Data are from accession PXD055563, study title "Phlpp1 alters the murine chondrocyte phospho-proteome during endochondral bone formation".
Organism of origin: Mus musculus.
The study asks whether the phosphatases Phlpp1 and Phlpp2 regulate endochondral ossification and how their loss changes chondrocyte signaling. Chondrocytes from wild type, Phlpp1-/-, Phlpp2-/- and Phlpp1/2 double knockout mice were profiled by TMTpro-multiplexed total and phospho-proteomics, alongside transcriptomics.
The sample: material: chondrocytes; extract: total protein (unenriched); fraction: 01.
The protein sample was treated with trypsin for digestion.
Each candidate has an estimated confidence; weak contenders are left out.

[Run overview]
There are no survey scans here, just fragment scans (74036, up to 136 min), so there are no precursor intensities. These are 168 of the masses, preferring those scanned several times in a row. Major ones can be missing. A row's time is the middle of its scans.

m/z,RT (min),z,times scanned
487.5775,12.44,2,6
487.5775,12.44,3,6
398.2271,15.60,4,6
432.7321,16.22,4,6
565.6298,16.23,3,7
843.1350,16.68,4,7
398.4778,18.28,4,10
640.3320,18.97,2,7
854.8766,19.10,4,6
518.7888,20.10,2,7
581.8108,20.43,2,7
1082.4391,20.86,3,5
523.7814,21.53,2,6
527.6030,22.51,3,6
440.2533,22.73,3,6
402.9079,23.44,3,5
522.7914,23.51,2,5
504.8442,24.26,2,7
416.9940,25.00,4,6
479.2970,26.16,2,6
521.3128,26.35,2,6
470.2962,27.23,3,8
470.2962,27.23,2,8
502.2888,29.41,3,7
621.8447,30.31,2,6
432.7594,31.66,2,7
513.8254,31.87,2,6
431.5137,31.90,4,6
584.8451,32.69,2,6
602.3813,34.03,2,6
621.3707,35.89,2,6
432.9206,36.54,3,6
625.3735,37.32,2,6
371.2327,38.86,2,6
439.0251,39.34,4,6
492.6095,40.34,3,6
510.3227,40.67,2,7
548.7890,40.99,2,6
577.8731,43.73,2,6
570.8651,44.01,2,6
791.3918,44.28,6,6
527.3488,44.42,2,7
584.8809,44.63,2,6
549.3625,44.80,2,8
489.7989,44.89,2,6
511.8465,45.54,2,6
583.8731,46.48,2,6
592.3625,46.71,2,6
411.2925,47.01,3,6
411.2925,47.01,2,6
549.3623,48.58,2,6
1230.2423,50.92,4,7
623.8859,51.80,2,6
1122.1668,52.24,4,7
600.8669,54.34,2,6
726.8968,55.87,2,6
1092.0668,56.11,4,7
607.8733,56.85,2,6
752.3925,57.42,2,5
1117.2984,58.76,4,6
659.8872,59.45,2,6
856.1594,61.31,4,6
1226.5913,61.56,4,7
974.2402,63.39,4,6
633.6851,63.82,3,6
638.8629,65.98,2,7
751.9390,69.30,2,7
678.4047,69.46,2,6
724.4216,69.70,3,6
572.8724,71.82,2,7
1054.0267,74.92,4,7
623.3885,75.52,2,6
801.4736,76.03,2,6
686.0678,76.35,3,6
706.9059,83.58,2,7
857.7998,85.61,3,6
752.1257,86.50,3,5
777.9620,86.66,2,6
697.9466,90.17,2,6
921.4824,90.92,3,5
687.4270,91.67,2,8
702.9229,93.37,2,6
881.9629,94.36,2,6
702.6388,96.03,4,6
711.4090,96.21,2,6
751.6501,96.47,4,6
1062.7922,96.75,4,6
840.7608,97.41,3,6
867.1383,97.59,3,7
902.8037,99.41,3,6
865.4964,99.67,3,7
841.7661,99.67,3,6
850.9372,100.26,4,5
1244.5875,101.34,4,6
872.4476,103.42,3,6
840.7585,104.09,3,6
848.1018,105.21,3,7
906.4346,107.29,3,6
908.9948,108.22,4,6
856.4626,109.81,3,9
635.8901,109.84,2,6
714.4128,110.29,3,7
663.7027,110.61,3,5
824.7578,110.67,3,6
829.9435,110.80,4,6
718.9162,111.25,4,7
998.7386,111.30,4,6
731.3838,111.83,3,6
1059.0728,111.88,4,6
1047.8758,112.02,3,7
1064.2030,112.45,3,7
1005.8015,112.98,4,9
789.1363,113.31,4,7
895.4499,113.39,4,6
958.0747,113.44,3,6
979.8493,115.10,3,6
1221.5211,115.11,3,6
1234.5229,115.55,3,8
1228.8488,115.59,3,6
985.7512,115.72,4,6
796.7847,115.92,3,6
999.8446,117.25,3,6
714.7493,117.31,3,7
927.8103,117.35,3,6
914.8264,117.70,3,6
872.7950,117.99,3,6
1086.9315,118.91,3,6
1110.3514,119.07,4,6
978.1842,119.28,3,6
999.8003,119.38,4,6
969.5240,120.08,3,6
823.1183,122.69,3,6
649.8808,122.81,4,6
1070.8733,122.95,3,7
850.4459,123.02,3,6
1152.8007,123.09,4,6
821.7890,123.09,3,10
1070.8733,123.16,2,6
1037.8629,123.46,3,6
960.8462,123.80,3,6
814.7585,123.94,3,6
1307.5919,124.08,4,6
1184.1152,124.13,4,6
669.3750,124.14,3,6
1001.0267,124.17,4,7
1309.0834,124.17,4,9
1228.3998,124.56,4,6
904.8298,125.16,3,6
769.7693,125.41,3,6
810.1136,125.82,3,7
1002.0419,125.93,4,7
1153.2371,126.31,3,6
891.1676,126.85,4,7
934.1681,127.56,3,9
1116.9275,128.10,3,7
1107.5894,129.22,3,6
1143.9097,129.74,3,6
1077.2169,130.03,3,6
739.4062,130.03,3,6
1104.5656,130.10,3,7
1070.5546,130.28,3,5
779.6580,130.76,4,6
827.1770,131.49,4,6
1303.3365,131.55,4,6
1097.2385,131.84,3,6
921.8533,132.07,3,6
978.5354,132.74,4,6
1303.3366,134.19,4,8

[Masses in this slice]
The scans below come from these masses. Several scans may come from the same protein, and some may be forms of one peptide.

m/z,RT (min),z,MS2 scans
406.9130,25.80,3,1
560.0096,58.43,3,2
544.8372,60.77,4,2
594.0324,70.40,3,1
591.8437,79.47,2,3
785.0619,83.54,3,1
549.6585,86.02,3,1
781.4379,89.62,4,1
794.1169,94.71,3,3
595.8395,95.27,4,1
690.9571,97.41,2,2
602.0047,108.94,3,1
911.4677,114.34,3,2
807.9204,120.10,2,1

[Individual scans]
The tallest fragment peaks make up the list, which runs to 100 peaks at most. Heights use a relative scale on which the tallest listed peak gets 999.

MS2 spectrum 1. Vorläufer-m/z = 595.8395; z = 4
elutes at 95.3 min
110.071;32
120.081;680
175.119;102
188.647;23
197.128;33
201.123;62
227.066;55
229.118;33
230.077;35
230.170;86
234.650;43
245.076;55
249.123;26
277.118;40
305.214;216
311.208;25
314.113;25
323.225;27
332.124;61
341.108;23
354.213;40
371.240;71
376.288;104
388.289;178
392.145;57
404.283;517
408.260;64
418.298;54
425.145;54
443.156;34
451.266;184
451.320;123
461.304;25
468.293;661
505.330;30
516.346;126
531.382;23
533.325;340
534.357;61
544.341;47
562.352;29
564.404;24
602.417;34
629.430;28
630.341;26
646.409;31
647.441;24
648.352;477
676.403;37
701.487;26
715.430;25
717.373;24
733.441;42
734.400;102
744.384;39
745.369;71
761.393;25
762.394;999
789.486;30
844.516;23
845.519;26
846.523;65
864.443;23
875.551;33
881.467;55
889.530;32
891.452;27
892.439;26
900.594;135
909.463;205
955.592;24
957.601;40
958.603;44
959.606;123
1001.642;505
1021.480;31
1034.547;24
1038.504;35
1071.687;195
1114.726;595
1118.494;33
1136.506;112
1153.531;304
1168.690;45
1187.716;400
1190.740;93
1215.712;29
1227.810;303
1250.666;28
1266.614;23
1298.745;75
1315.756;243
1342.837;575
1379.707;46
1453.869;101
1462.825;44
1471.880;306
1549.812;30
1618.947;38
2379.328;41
Sequence: (+304.21)-VEDNFEDIITK(+304.21)PPVR, probability 0.99
Protein: Cytoplasmic dynein 1 light intermediate chain 1 (Dync1li1, Q8R1Q8)
What each peak is: 175.119 is y1; 371.240 is y3; 468.293 is y4; 234.650 is y4^2; 900.594 is y5; 1001.642 is y6; 1114.726 is y7; 1227.810 is y8; 1342.837 is y9; 1471.880 is y10; 1618.947 is y11; 404.283 is b1; 533.325 is b2; 648.352 is b3; 762.394 is b4; 909.463 is b5; 1038.504 is b6; 1153.531 is b7; 1266.614 is b8; 1379.707 is b9; 354.213 is y3-NH3; 451.266 is y4-NH3; 1453.869 is y10-H2O; 630.341 is b3-H2O; 744.384 is b4-H2O; 745.369 is b4-NH3; 891.452 is b5-H2O; 892.439 is b5-NH3; 1021.480 is b6-NH3; 1136.506 is b7-NH3; 376.288 is a1; 505.330 is a2; 734.400 is a4; 881.467 is a5; 197.128 is PV internal; 201.123 is DI-CO internal; 227.066 is ED-H2O internal; 229.118 is DI internal; 230.077 is DN internal; 245.076 is ED internal; 249.123 is FE-CO internal; 277.118 is FE internal; 392.145 is FED internal; 516.346 is TK(+304.21)-H2O internal; 534.357 is TK(+304.21) internal; 629.430 is ITK(+304.21)-H2O internal; 647.441 is ITK(+304.21) internal; 120.081 is imm(F); 305.214 is tag ion

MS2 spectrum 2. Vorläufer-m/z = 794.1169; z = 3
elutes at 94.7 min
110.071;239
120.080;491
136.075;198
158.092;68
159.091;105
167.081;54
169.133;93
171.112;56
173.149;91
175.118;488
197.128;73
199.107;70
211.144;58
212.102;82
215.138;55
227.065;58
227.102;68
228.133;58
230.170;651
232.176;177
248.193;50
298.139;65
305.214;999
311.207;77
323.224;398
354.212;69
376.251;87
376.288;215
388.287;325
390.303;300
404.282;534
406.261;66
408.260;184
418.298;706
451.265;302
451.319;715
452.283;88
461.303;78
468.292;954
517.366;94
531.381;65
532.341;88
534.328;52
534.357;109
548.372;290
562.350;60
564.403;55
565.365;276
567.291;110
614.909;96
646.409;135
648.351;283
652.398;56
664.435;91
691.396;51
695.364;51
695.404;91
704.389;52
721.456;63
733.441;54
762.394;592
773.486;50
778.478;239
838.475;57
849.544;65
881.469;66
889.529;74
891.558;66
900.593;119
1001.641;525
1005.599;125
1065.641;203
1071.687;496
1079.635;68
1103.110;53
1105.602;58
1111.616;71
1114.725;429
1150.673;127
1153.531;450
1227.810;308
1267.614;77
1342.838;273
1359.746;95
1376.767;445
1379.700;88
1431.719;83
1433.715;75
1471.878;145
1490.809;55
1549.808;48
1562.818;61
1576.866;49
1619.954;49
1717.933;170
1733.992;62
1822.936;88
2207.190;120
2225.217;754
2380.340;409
The same neutral mass as scan 1, in a different charge state. The peaks in common include scan 1's y1, y4, y5, y6, y7, y8, y9 and y10.
Sequence: (+304.21)-VEDNFEDIITK(+304.21)PPVR, probability 0.99
Protein: Cytoplasmic dynein 1 light intermediate chain 1 (Dync1li1, Q8R1Q8)
What each peak is: 175.118 is y1; 468.292 is y4; 900.593 is y5; 1001.641 is y6; 1114.725 is y7; 1227.810 is y8; 1342.838 is y9; 1471.878 is y10; 404.282 is b1; 648.351 is b3; 762.394 is b4; 1153.531 is b7; 1379.700 is b9; 158.092 is y1-NH3; 354.212 is y3-NH3; 451.265 is y4-NH3; 376.288 is a1; 2380.340 is precursor; 120.080 is imm(F); 305.214 is tag ion

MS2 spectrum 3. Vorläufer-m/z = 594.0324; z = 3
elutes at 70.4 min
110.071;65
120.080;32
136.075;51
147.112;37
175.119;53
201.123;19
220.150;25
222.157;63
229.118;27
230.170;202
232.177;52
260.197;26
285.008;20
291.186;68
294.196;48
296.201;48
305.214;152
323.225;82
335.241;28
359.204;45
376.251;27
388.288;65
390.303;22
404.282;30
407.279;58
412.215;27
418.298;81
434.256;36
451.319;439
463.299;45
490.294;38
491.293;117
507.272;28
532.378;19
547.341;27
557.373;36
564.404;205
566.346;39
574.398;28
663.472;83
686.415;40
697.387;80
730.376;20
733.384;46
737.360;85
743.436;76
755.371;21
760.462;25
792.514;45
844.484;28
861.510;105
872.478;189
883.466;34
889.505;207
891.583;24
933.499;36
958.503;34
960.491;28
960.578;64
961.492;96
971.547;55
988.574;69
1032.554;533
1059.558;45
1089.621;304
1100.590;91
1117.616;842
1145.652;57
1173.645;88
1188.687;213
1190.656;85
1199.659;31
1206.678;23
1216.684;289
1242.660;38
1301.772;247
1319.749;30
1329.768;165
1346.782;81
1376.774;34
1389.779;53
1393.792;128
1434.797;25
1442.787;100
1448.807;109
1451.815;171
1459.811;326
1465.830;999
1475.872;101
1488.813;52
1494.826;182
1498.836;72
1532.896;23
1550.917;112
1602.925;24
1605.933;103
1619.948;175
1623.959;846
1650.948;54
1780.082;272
Sequence: (+304.21)-IREGEVEVLK(+304.21), probability 0.99
Protein: Caveolae-associated protein 1 (Cavin1, O54724)
What each peak is: 451.319 is y1; 564.404 is y2; 663.472 is y3; 792.514 is y4; 891.583 is y5; 1206.678 is y8; 418.298 is b1; 574.398 is b2; 760.462 is b4; 889.505 is b5; 988.574 is b6; 1117.616 is b7; 1216.684 is b8; 1329.768 is b9; 1188.687 is y8-H2O; 557.373 is b2-NH3; 686.415 is b3-NH3; 743.436 is b4-NH3; 872.478 is b5-NH3; 971.547 is b6-NH3; 1100.590 is b7-NH3; 1199.659 is b8-NH3; 390.303 is a1; 861.510 is a5; 960.578 is a6; 1089.621 is a7; 1301.772 is a9; 1780.082 is precursor; 305.214 is tag ion

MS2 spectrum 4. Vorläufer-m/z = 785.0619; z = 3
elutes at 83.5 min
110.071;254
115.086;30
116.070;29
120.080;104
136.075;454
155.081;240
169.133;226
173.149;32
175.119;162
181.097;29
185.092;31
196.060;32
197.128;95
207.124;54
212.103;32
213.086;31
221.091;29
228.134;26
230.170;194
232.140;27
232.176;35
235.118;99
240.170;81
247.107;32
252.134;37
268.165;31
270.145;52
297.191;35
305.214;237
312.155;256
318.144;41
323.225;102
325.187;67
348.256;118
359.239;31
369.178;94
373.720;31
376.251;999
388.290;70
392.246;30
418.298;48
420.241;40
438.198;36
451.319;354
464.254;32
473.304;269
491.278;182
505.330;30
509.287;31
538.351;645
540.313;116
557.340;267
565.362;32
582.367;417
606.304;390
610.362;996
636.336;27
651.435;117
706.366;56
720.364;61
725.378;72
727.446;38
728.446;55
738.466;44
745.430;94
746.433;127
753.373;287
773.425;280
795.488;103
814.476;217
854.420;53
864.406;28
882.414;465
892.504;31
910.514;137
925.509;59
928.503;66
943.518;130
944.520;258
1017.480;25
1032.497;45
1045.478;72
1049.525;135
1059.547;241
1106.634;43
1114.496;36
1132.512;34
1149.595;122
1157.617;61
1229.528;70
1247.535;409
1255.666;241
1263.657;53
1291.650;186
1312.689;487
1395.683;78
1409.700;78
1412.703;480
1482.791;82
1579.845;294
Sequence: (+304.21)-ADN(+0.98)FEYSDPVDGSISK(+304.21), probability 0.99
Protein: Phosphoglucomutase-1 (Pgm1, Q9D0F9)
What each peak is: 451.319 is y1; 538.351 is y2; 651.435 is y3; 738.466 is y4; 795.488 is y5; 910.514 is y6; 1106.634 is y8; 376.251 is b1; 491.278 is b2; 606.304 is b3; 753.373 is b4; 882.414 is b5; 1045.478 is b6; 1132.512 is b7; 1247.535 is b8; 892.504 is y6-H2O; 864.406 is b5-H2O; 1114.496 is b7-H2O; 1229.528 is b8-H2O; 348.256 is a1; 725.378 is a4; 854.420 is a5; 1017.480 is a6; 312.155 is DPV internal; 369.178 is PVDG internal; 120.080 is imm(F); 136.075 is imm(Y); 305.214 is tag ion

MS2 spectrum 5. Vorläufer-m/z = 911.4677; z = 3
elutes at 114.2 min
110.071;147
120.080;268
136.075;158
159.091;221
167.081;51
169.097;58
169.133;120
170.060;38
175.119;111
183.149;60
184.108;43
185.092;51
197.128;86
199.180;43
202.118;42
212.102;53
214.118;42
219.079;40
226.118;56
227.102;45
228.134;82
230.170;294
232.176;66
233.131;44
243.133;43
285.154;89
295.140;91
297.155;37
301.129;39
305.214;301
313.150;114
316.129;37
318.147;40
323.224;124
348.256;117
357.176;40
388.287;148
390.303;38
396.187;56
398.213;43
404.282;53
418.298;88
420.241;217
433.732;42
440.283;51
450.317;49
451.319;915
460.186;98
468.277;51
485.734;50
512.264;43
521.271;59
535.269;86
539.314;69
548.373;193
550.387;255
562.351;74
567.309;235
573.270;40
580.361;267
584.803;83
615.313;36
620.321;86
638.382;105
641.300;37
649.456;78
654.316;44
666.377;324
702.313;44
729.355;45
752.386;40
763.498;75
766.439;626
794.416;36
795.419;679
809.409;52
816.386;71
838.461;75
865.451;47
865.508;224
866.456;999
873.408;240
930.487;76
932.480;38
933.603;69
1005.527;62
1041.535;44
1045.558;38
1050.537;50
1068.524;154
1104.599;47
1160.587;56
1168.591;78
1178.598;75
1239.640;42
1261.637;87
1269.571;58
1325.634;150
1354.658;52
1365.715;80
Sequence: (+304.21)-DFVEAPSQM(+15.99)LENWVWEK(+304.21), probability 0.99
Protein: Thimet oligopeptidase (Thop1, Q8C1A5)
What each peak is: 451.319 is y1; 580.361 is y2; 766.439 is y3; 865.508 is y4; 420.241 is b1; 567.309 is b2; 666.377 is b3; 795.419 is b4; 866.456 is b5; 1050.537 is b7; 1178.598 is b8; 1325.634 is b9; 562.351 is y2-H2O; 1160.587 is b8-H2O; 1261.637 is b9-CH4SO; 539.314 is a2; 638.382 is a3; 838.461 is a5; 167.081 is PS-H2O internal; 169.097 is AP internal; 185.092 is PS internal; 243.133 is LE internal; 295.140 is PSQ-H2O internal; 301.129 is NW internal; 313.150 is PSQ internal; 316.129 is WE internal; 357.176 is LEN internal; 460.186 is PSQM(+15.99) internal; 573.270 is PSQM(+15.99)L internal; 702.313 is PSQM(+15.99)LE internal; 120.080 is imm(F); 159.091 is imm(W); 305.214 is tag ion
Looks chimeric with: (+304.21)-YM(+15.99)NSGPVVAM(+15.99)VWEGLNVVK(+304.21) [z=3] - 550.387 is y2; 615.313 is b2; 649.456 is y3; 729.355 is b3; 763.498 is y4; 816.386 is b4; 873.408 is b5; 933.603 is y6; 1168.591 is b8; 1239.640 is b9

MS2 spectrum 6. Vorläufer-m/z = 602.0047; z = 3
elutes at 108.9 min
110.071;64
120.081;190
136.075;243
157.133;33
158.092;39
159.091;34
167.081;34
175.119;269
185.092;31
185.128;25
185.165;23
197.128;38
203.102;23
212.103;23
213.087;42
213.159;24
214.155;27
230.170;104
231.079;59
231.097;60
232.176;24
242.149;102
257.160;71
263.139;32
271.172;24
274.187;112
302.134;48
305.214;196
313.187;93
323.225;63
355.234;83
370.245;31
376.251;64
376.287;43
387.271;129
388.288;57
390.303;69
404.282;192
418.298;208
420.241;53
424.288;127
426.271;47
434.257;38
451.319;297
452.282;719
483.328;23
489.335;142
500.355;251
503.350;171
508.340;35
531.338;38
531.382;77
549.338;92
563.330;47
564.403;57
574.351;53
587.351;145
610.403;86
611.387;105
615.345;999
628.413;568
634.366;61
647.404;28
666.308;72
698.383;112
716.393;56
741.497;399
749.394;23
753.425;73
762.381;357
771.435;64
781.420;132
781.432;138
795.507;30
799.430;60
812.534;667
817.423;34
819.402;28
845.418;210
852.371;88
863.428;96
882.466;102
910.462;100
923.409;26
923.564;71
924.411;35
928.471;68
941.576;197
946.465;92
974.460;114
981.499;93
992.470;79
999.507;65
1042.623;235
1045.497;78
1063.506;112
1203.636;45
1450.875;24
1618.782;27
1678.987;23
Sequence: (+304.21)-FYM(+15.99)TEAIQLIVR, probability 0.99
Protein: Phosphoglucomutase-1 (Pgm1, Q9D0F9)
What each peak is: 175.119 is y1; 274.187 is y2; 387.271 is y3; 500.355 is y4; 628.413 is y5; 741.497 is y6; 812.534 is y7; 941.576 is y8; 1042.623 is y9; 452.282 is b1; 615.345 is b2; 762.381 is b3; 863.428 is b4; 992.470 is b5; 1063.506 is b6; 158.092 is y1-NH3; 257.160 is y2-NH3; 370.245 is y3-NH3; 483.328 is y4-NH3; 611.387 is y5-NH3; 795.507 is y7-NH3; 923.564 is y8-H2O; 698.383 is b3-CH4SO; 799.430 is b4-CH4SO; 845.418 is b4-H2O; 928.471 is b5-CH4SO; 974.460 is b5-H2O; 999.507 is b6-CH4SO; 1045.497 is b6-H2O; 424.288 is a1; 587.351 is a2; 157.133 is AI-CO internal; 185.128 is AI internal; 185.165 is IV-CO internal; 203.102 is TE-CO internal; 213.087 is TE-H2O internal; 213.159 is IV internal; 214.155 is IQ-CO internal; 231.097 is TE internal; 242.149 is IQ internal; 302.134 is TEA internal; 313.187 is AIQ internal; 355.234 is IQL internal; 426.271 is AIQL internal; 120.081 is imm(F); 136.075 is imm(Y); 305.214 is tag ion

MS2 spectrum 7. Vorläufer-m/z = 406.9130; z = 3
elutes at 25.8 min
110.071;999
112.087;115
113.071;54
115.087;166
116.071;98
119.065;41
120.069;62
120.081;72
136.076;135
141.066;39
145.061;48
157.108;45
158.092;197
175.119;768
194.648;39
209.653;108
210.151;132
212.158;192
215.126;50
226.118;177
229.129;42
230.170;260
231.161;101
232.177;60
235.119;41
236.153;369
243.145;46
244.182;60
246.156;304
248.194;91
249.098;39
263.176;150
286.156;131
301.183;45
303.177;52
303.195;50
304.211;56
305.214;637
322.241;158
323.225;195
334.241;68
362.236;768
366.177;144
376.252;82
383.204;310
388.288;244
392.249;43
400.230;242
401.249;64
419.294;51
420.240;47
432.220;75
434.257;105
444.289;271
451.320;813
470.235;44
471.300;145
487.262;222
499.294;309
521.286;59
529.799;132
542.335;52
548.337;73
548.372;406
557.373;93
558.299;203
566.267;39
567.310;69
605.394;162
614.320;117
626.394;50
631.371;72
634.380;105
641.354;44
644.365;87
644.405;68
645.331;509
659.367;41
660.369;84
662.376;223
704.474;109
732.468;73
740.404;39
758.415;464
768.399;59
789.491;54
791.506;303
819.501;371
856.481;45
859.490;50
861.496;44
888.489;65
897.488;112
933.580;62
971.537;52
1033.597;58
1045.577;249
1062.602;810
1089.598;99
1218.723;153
Sequence: (+304.21)-RISASPQR, probability 0.99
Protein: Aspartyl aminopeptidase (Dnpep, Q9Z2W0)
What each peak is: 175.119 is y1; 303.177 is y2; 400.230 is y3; 487.262 is y4; 558.299 is y5; 645.331 is y6; 758.415 is y7; 231.161 is b1^2; 732.468 is b4; 819.501 is b5; 157.108 is y1-H2O; 158.092 is y1-NH3; 383.204 is y3-NH3; 470.235 is y4-NH3; 740.404 is y7-H2O; 557.373 is b2-NH3; 644.405 is b3-NH3; 401.249 is b5-H2O^2; 704.474 is a4; 791.506 is a5; 1218.723 is precursor; 112.087 is imm(R-NH3); 305.214 is tag ion

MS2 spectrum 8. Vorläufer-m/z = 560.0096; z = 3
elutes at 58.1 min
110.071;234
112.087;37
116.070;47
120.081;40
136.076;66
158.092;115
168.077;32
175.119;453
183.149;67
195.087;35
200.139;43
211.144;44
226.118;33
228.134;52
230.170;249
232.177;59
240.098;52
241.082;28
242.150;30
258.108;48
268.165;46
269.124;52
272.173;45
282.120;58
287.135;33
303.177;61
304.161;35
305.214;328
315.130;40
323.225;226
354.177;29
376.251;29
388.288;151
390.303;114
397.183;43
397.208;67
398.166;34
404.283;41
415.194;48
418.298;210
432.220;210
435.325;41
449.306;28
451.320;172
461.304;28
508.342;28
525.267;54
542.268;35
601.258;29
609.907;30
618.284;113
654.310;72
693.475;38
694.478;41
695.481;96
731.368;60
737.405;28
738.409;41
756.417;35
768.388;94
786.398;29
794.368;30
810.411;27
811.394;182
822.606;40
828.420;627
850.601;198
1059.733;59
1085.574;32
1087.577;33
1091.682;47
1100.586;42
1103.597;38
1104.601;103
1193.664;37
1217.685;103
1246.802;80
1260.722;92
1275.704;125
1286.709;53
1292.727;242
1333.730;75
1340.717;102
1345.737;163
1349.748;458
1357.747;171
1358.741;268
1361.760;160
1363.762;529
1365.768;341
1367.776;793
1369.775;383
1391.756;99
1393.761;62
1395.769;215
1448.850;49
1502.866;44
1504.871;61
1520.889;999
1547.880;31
Sequence: (+304.21)-LK(+304.21)PLGEQER, probability 0.99
Protein: Thimet oligopeptidase (Thop1, Q8C1A5)
What each peak is: 175.119 is y1; 304.161 is y2; 432.220 is y3; 618.284 is y5; 731.368 is y6; 828.420 is y7; 1260.722 is y8; 418.298 is b1; 850.601 is b2; 1246.802 is b6; 158.092 is y1-NH3; 287.135 is y2-NH3; 415.194 is y3-NH3; 601.258 is y5-NH3; 810.411 is y7-H2O; 811.394 is y7-NH3; 390.303 is a1; 822.606 is a2; 268.165 is PLG internal; 315.130 is GEQ internal; 397.208 is PLGE internal; 525.267 is PLGEQ internal; 654.310 is PLGEQE internal; 112.087 is imm(R-NH3); 305.214 is tag ion

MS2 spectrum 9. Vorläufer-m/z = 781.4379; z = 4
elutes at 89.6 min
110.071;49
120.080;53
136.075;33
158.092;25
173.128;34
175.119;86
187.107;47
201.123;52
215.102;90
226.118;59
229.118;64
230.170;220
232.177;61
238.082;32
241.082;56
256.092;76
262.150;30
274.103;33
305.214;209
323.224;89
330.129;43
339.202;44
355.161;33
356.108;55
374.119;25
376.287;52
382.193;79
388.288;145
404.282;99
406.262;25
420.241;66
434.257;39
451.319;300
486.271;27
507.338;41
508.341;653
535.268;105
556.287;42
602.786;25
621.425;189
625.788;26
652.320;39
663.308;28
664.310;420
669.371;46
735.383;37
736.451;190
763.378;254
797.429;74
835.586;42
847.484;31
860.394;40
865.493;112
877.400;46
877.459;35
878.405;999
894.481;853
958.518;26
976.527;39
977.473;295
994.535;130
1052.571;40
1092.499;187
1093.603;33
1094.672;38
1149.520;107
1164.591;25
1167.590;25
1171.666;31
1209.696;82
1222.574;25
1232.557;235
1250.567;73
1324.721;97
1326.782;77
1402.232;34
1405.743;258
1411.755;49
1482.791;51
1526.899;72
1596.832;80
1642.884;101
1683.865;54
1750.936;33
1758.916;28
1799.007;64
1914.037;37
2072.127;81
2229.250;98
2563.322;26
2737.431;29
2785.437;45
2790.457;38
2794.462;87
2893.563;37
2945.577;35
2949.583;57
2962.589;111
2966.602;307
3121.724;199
Sequence: (+304.21)-VK(+304.21)EEDDSANSLK(+304.21)PGALFFSR, probability 0.99
Protein: DNA repair protein XRCC1 (Xrcc1, Q60596)
What each peak is: 175.119 is y1; 262.150 is y2; 556.287 is y4; 669.371 is y5; 797.429 is y7; 894.481 is y8; 1326.782 is y9; 1526.899 is y11; 1799.007 is y14; 1914.037 is y15; 404.282 is b1; 1094.672 is b4; 1209.696 is b5; 1324.721 is b6; 1411.755 is b7; 1482.791 is b8; 1596.832 is b9; 1683.865 is b10; 2229.250 is b12; 158.092 is y1-NH3; 877.459 is y8-NH3; 847.484 is y13-H2O^2; 376.287 is a1; 226.118 is PGA internal; 256.092 is DSA-H2O internal; 274.103 is DSA internal; 339.202 is PGAL internal; 356.108 is EED-H2O internal; 374.119 is EED internal; 486.271 is PGALF internal; 120.080 is imm(F); 305.214 is tag ion

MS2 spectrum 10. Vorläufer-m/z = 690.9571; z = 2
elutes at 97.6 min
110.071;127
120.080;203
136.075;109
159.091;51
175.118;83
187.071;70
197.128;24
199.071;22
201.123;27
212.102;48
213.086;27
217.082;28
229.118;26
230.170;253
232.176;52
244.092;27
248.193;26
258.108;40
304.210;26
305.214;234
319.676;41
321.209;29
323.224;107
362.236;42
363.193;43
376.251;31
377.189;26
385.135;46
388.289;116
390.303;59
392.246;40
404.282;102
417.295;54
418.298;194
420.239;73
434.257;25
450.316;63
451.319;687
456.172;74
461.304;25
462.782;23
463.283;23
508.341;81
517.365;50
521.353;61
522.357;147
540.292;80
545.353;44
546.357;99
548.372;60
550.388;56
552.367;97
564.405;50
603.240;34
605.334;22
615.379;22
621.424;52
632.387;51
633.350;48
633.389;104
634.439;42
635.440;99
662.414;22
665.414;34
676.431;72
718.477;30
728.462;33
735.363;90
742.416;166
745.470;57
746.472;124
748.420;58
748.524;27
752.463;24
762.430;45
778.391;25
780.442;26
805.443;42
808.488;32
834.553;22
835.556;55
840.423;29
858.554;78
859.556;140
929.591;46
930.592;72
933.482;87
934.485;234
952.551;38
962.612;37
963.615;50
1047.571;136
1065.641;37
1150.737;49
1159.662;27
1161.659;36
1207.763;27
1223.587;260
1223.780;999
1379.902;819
Sequence: (+304.21)-LQSLLAK(+304.21), probability 0.99
Protein: Cytoplasmic dynein 1 light intermediate chain 1 (Dync1li1, Q8R1Q8)
What each peak is: 451.319 is y1; 522.357 is y2; 635.440 is y3; 748.524 is y4; 835.556 is y5; 963.615 is y6; 418.298 is b1; 546.357 is b2; 633.389 is b3; 746.472 is b4; 859.556 is b5; 930.592 is b6; 615.379 is b3-H2O; 728.462 is b4-H2O; 390.303 is a1; 718.477 is a4; 305.214 is tag ion

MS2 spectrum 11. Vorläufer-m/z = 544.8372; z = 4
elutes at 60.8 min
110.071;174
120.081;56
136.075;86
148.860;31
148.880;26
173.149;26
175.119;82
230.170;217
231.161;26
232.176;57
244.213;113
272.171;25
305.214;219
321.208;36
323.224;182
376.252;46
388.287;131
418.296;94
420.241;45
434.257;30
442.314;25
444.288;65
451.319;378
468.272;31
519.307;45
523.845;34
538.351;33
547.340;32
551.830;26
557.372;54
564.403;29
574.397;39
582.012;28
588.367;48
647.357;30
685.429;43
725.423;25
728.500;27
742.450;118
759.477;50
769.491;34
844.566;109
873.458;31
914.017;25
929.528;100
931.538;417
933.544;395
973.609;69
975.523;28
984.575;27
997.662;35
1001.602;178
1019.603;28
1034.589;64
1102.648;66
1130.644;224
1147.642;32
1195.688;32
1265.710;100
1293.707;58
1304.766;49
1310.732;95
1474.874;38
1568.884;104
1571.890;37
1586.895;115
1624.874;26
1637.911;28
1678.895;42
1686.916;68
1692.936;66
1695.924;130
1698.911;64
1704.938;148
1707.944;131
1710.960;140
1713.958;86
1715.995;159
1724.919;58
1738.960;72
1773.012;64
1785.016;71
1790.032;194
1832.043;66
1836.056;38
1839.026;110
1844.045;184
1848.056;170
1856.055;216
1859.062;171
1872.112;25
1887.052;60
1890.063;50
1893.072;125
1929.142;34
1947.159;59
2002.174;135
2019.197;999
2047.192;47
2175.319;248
Sequence: (+304.21)-RIQGIEEYK(+304.21)K(+304.21), probability 0.99
Protein: Cytoplasmic dynein 1 light intermediate chain 1 (Dync1li1, Q8R1Q8)
What each peak is: 451.319 is y1; 442.314 is y2^2; 523.845 is y3^2; 588.367 is y4^2; 1304.766 is y5; 1474.874 is y7; 231.161 is b1^2; 574.397 is b2; 759.477 is b4; 1001.602 is b6; 1130.644 is b7; 1293.707 is b8; 647.357 is b8^2; 557.372 is b2-NH3; 685.429 is b3-NH3; 742.450 is b4-NH3; 984.575 is b6-NH3; 973.609 is a6; 1102.648 is a7; 1265.710 is a8; 136.075 is imm(Y); 305.214 is tag ion

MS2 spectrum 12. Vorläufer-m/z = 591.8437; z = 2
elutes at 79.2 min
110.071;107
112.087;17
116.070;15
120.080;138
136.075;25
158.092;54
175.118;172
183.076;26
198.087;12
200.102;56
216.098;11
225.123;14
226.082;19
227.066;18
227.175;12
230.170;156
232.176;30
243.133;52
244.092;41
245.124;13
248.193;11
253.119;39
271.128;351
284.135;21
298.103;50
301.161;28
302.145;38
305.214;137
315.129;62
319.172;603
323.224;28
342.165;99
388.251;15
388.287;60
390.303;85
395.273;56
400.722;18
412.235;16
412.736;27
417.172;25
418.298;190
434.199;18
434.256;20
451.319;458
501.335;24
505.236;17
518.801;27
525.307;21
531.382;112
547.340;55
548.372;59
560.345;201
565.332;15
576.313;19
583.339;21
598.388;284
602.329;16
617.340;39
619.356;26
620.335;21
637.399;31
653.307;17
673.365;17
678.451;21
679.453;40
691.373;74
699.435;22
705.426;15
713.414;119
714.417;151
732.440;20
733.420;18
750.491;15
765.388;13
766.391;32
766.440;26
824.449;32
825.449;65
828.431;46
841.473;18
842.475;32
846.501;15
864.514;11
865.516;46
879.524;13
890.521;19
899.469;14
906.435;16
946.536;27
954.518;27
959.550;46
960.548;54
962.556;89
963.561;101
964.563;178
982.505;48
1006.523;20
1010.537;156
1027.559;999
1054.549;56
Sequence: (+304.21)-LIFADGSR, probability 0.99
Protein: Phosphoglucomutase-1 (Pgm1, Q9D0F9)
What each peak is: 175.118 is y1; 319.172 is y3; 434.199 is y4; 505.236 is y5; 253.119 is y5^2; 765.388 is y7; 418.298 is b1; 531.382 is b2; 678.451 is b3; 864.514 is b5; 158.092 is y1-NH3; 245.124 is y2-NH3; 301.161 is y3-H2O; 302.145 is y3-NH3; 417.172 is y4-NH3; 846.501 is b5-H2O; 390.303 is a1; 244.092 is ADG internal; 112.087 is imm(R-NH3); 120.080 is imm(F); 305.214 is tag ion

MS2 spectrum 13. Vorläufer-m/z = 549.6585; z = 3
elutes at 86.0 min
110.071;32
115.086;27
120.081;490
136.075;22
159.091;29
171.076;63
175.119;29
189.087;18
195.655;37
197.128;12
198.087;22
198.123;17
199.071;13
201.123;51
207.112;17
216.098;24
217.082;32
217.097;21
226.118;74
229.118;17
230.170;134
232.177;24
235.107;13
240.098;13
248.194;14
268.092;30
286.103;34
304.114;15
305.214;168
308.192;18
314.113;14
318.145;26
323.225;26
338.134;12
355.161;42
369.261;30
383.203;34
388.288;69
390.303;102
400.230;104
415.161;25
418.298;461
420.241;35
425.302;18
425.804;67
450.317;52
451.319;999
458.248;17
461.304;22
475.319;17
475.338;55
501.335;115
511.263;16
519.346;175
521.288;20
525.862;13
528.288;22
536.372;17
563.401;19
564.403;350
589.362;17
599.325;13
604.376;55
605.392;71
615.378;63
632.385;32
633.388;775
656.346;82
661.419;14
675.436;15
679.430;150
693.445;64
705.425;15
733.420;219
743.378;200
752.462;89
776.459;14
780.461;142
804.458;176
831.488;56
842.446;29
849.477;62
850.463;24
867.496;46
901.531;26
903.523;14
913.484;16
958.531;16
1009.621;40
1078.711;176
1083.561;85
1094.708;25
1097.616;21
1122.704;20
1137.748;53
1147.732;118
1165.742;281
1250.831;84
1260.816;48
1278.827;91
Sequence: (+304.21)-ITNFSTDIK(+304.21), probability 0.99
Protein: Plastin-2 (Lcp1, Q61233)
What each peak is: 451.319 is y1; 564.403 is y2; 679.430 is y3; 418.298 is b1; 519.346 is b2; 633.388 is b3; 780.461 is b4; 867.496 is b5; 1083.561 is b7; 661.419 is y3-H2O; 501.335 is b2-H2O; 615.378 is b3-H2O; 849.477 is b5-H2O; 850.463 is b5-NH3; 390.303 is a1; 605.392 is a3; 752.462 is a4; 171.076 is ST-H2O internal; 189.087 is ST internal; 198.087 is TN-H2O internal; 199.071 is TD-H2O internal; 201.123 is DI-CO internal; 207.112 is FS-CO internal; 216.098 is TN internal; 217.082 is TD internal; 217.097 is FS-H2O internal; 229.118 is DI internal; 235.107 is FS internal; 286.103 is STD-H2O internal; 304.114 is STD internal; 120.081 is imm(F); 305.214 is tag ion

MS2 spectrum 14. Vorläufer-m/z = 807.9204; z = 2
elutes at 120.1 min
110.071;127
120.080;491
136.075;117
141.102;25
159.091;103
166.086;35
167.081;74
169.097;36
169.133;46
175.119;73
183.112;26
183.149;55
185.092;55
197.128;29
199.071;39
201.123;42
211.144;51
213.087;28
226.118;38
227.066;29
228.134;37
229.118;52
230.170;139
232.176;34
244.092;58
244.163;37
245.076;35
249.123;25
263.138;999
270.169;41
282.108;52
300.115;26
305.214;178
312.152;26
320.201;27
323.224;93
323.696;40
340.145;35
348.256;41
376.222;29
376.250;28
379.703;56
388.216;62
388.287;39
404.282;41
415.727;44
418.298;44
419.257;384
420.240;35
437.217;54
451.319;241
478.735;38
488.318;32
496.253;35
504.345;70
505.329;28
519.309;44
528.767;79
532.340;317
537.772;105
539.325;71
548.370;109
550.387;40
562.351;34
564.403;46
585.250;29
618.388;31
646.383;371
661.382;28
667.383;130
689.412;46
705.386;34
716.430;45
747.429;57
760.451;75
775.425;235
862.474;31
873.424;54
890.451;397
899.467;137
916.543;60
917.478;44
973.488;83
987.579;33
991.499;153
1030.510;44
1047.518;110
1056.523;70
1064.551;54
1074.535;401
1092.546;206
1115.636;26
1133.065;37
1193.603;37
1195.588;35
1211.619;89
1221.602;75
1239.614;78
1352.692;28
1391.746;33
Sequence: (+304.21)-NLNEDTTFLPF, probability 0.99
Protein: Thimet oligopeptidase (Thop1, Q8C1A5)
What each peak is: 166.086 is y1; 263.138 is y2; 376.222 is y3; 419.257 is b1; 532.340 is b2; 646.383 is b3; 775.425 is b4; 890.451 is b5; 991.499 is b6; 1092.546 is b7; 1239.614 is b8; 1352.692 is b9; 873.424 is b5-NH3; 973.488 is b6-H2O; 1074.535 is b7-H2O; 1221.602 is b8-H2O; 504.345 is a2; 618.388 is a3; 747.429 is a4; 1064.551 is a7; 1211.619 is a8; 183.149 is LP-CO internal; 211.144 is LP internal; 227.066 is ED-H2O internal; 228.134 is LN internal; 244.092 is NE internal; 245.076 is ED internal; 249.123 is TF internal; 120.080 is imm(F); 305.214 is tag ion

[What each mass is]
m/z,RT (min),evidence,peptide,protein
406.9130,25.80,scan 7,(+304.21)-RISASPQR,Dnpep
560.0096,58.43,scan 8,(+304.21)-LK(+304.21)PLGEQER,Thop1
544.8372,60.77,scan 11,(+304.21)-RIQGIEEYK(+304.21)K(+304.21),Dync1li1
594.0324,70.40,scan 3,(+304.21)-IREGEVEVLK(+304.21),Cavin1
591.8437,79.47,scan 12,(+304.21)-LIFADGSR,Pgm1
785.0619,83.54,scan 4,(+304.21)-ADN(+0.98)FEYSDPVDGSISK(+304.21),Pgm1
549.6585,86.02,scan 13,(+304.21)-ITNFSTDIK(+304.21),Lcp1
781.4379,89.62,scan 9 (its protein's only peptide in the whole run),(+304.21)-VK(+304.21)EEDDSANSLK(+304.21)PGALFFSR,Xrcc1 (rests on one peptide)
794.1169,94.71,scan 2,(+304.21)-VEDNFEDIITK(+304.21)PPVR,Dync1li1
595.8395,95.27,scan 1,(+304.21)-VEDNFEDIITK(+304.21)PPVR,Dync1li1
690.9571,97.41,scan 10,(+304.21)-LQSLLAK(+304.21),Dync1li1
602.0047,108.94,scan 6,(+304.21)-FYM(+15.99)TEAIQLIVR,Pgm1
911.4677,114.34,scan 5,(+304.21)-DFVEAPSQM(+15.99)LENWVWEK(+304.21),Thop1
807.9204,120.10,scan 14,(+304.21)-NLNEDTTFLPF,Thop1

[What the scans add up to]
- Scans 1, 2, 10 and 11: 3 peptides of Cytoplasmic dynein 1 light intermediate chain 1 (Dync1li1, Q8R1Q8). These scans cover residues 86-95, 345-359 and 379-385 of its 523 residues.
- Scans 4, 6 and 12: 3 peptides of Phosphoglucomutase-1 (Pgm1, Q9D0F9). These scans cover residues 65-76, 471-486 and 492-499 of its 562 residues.
- Scans 5, 8 and 14: 3 peptides of Thimet oligopeptidase (Thop1, Q8C1A5). These scans cover residues 181-191, 302-310 and 499-515 of its 687 residues.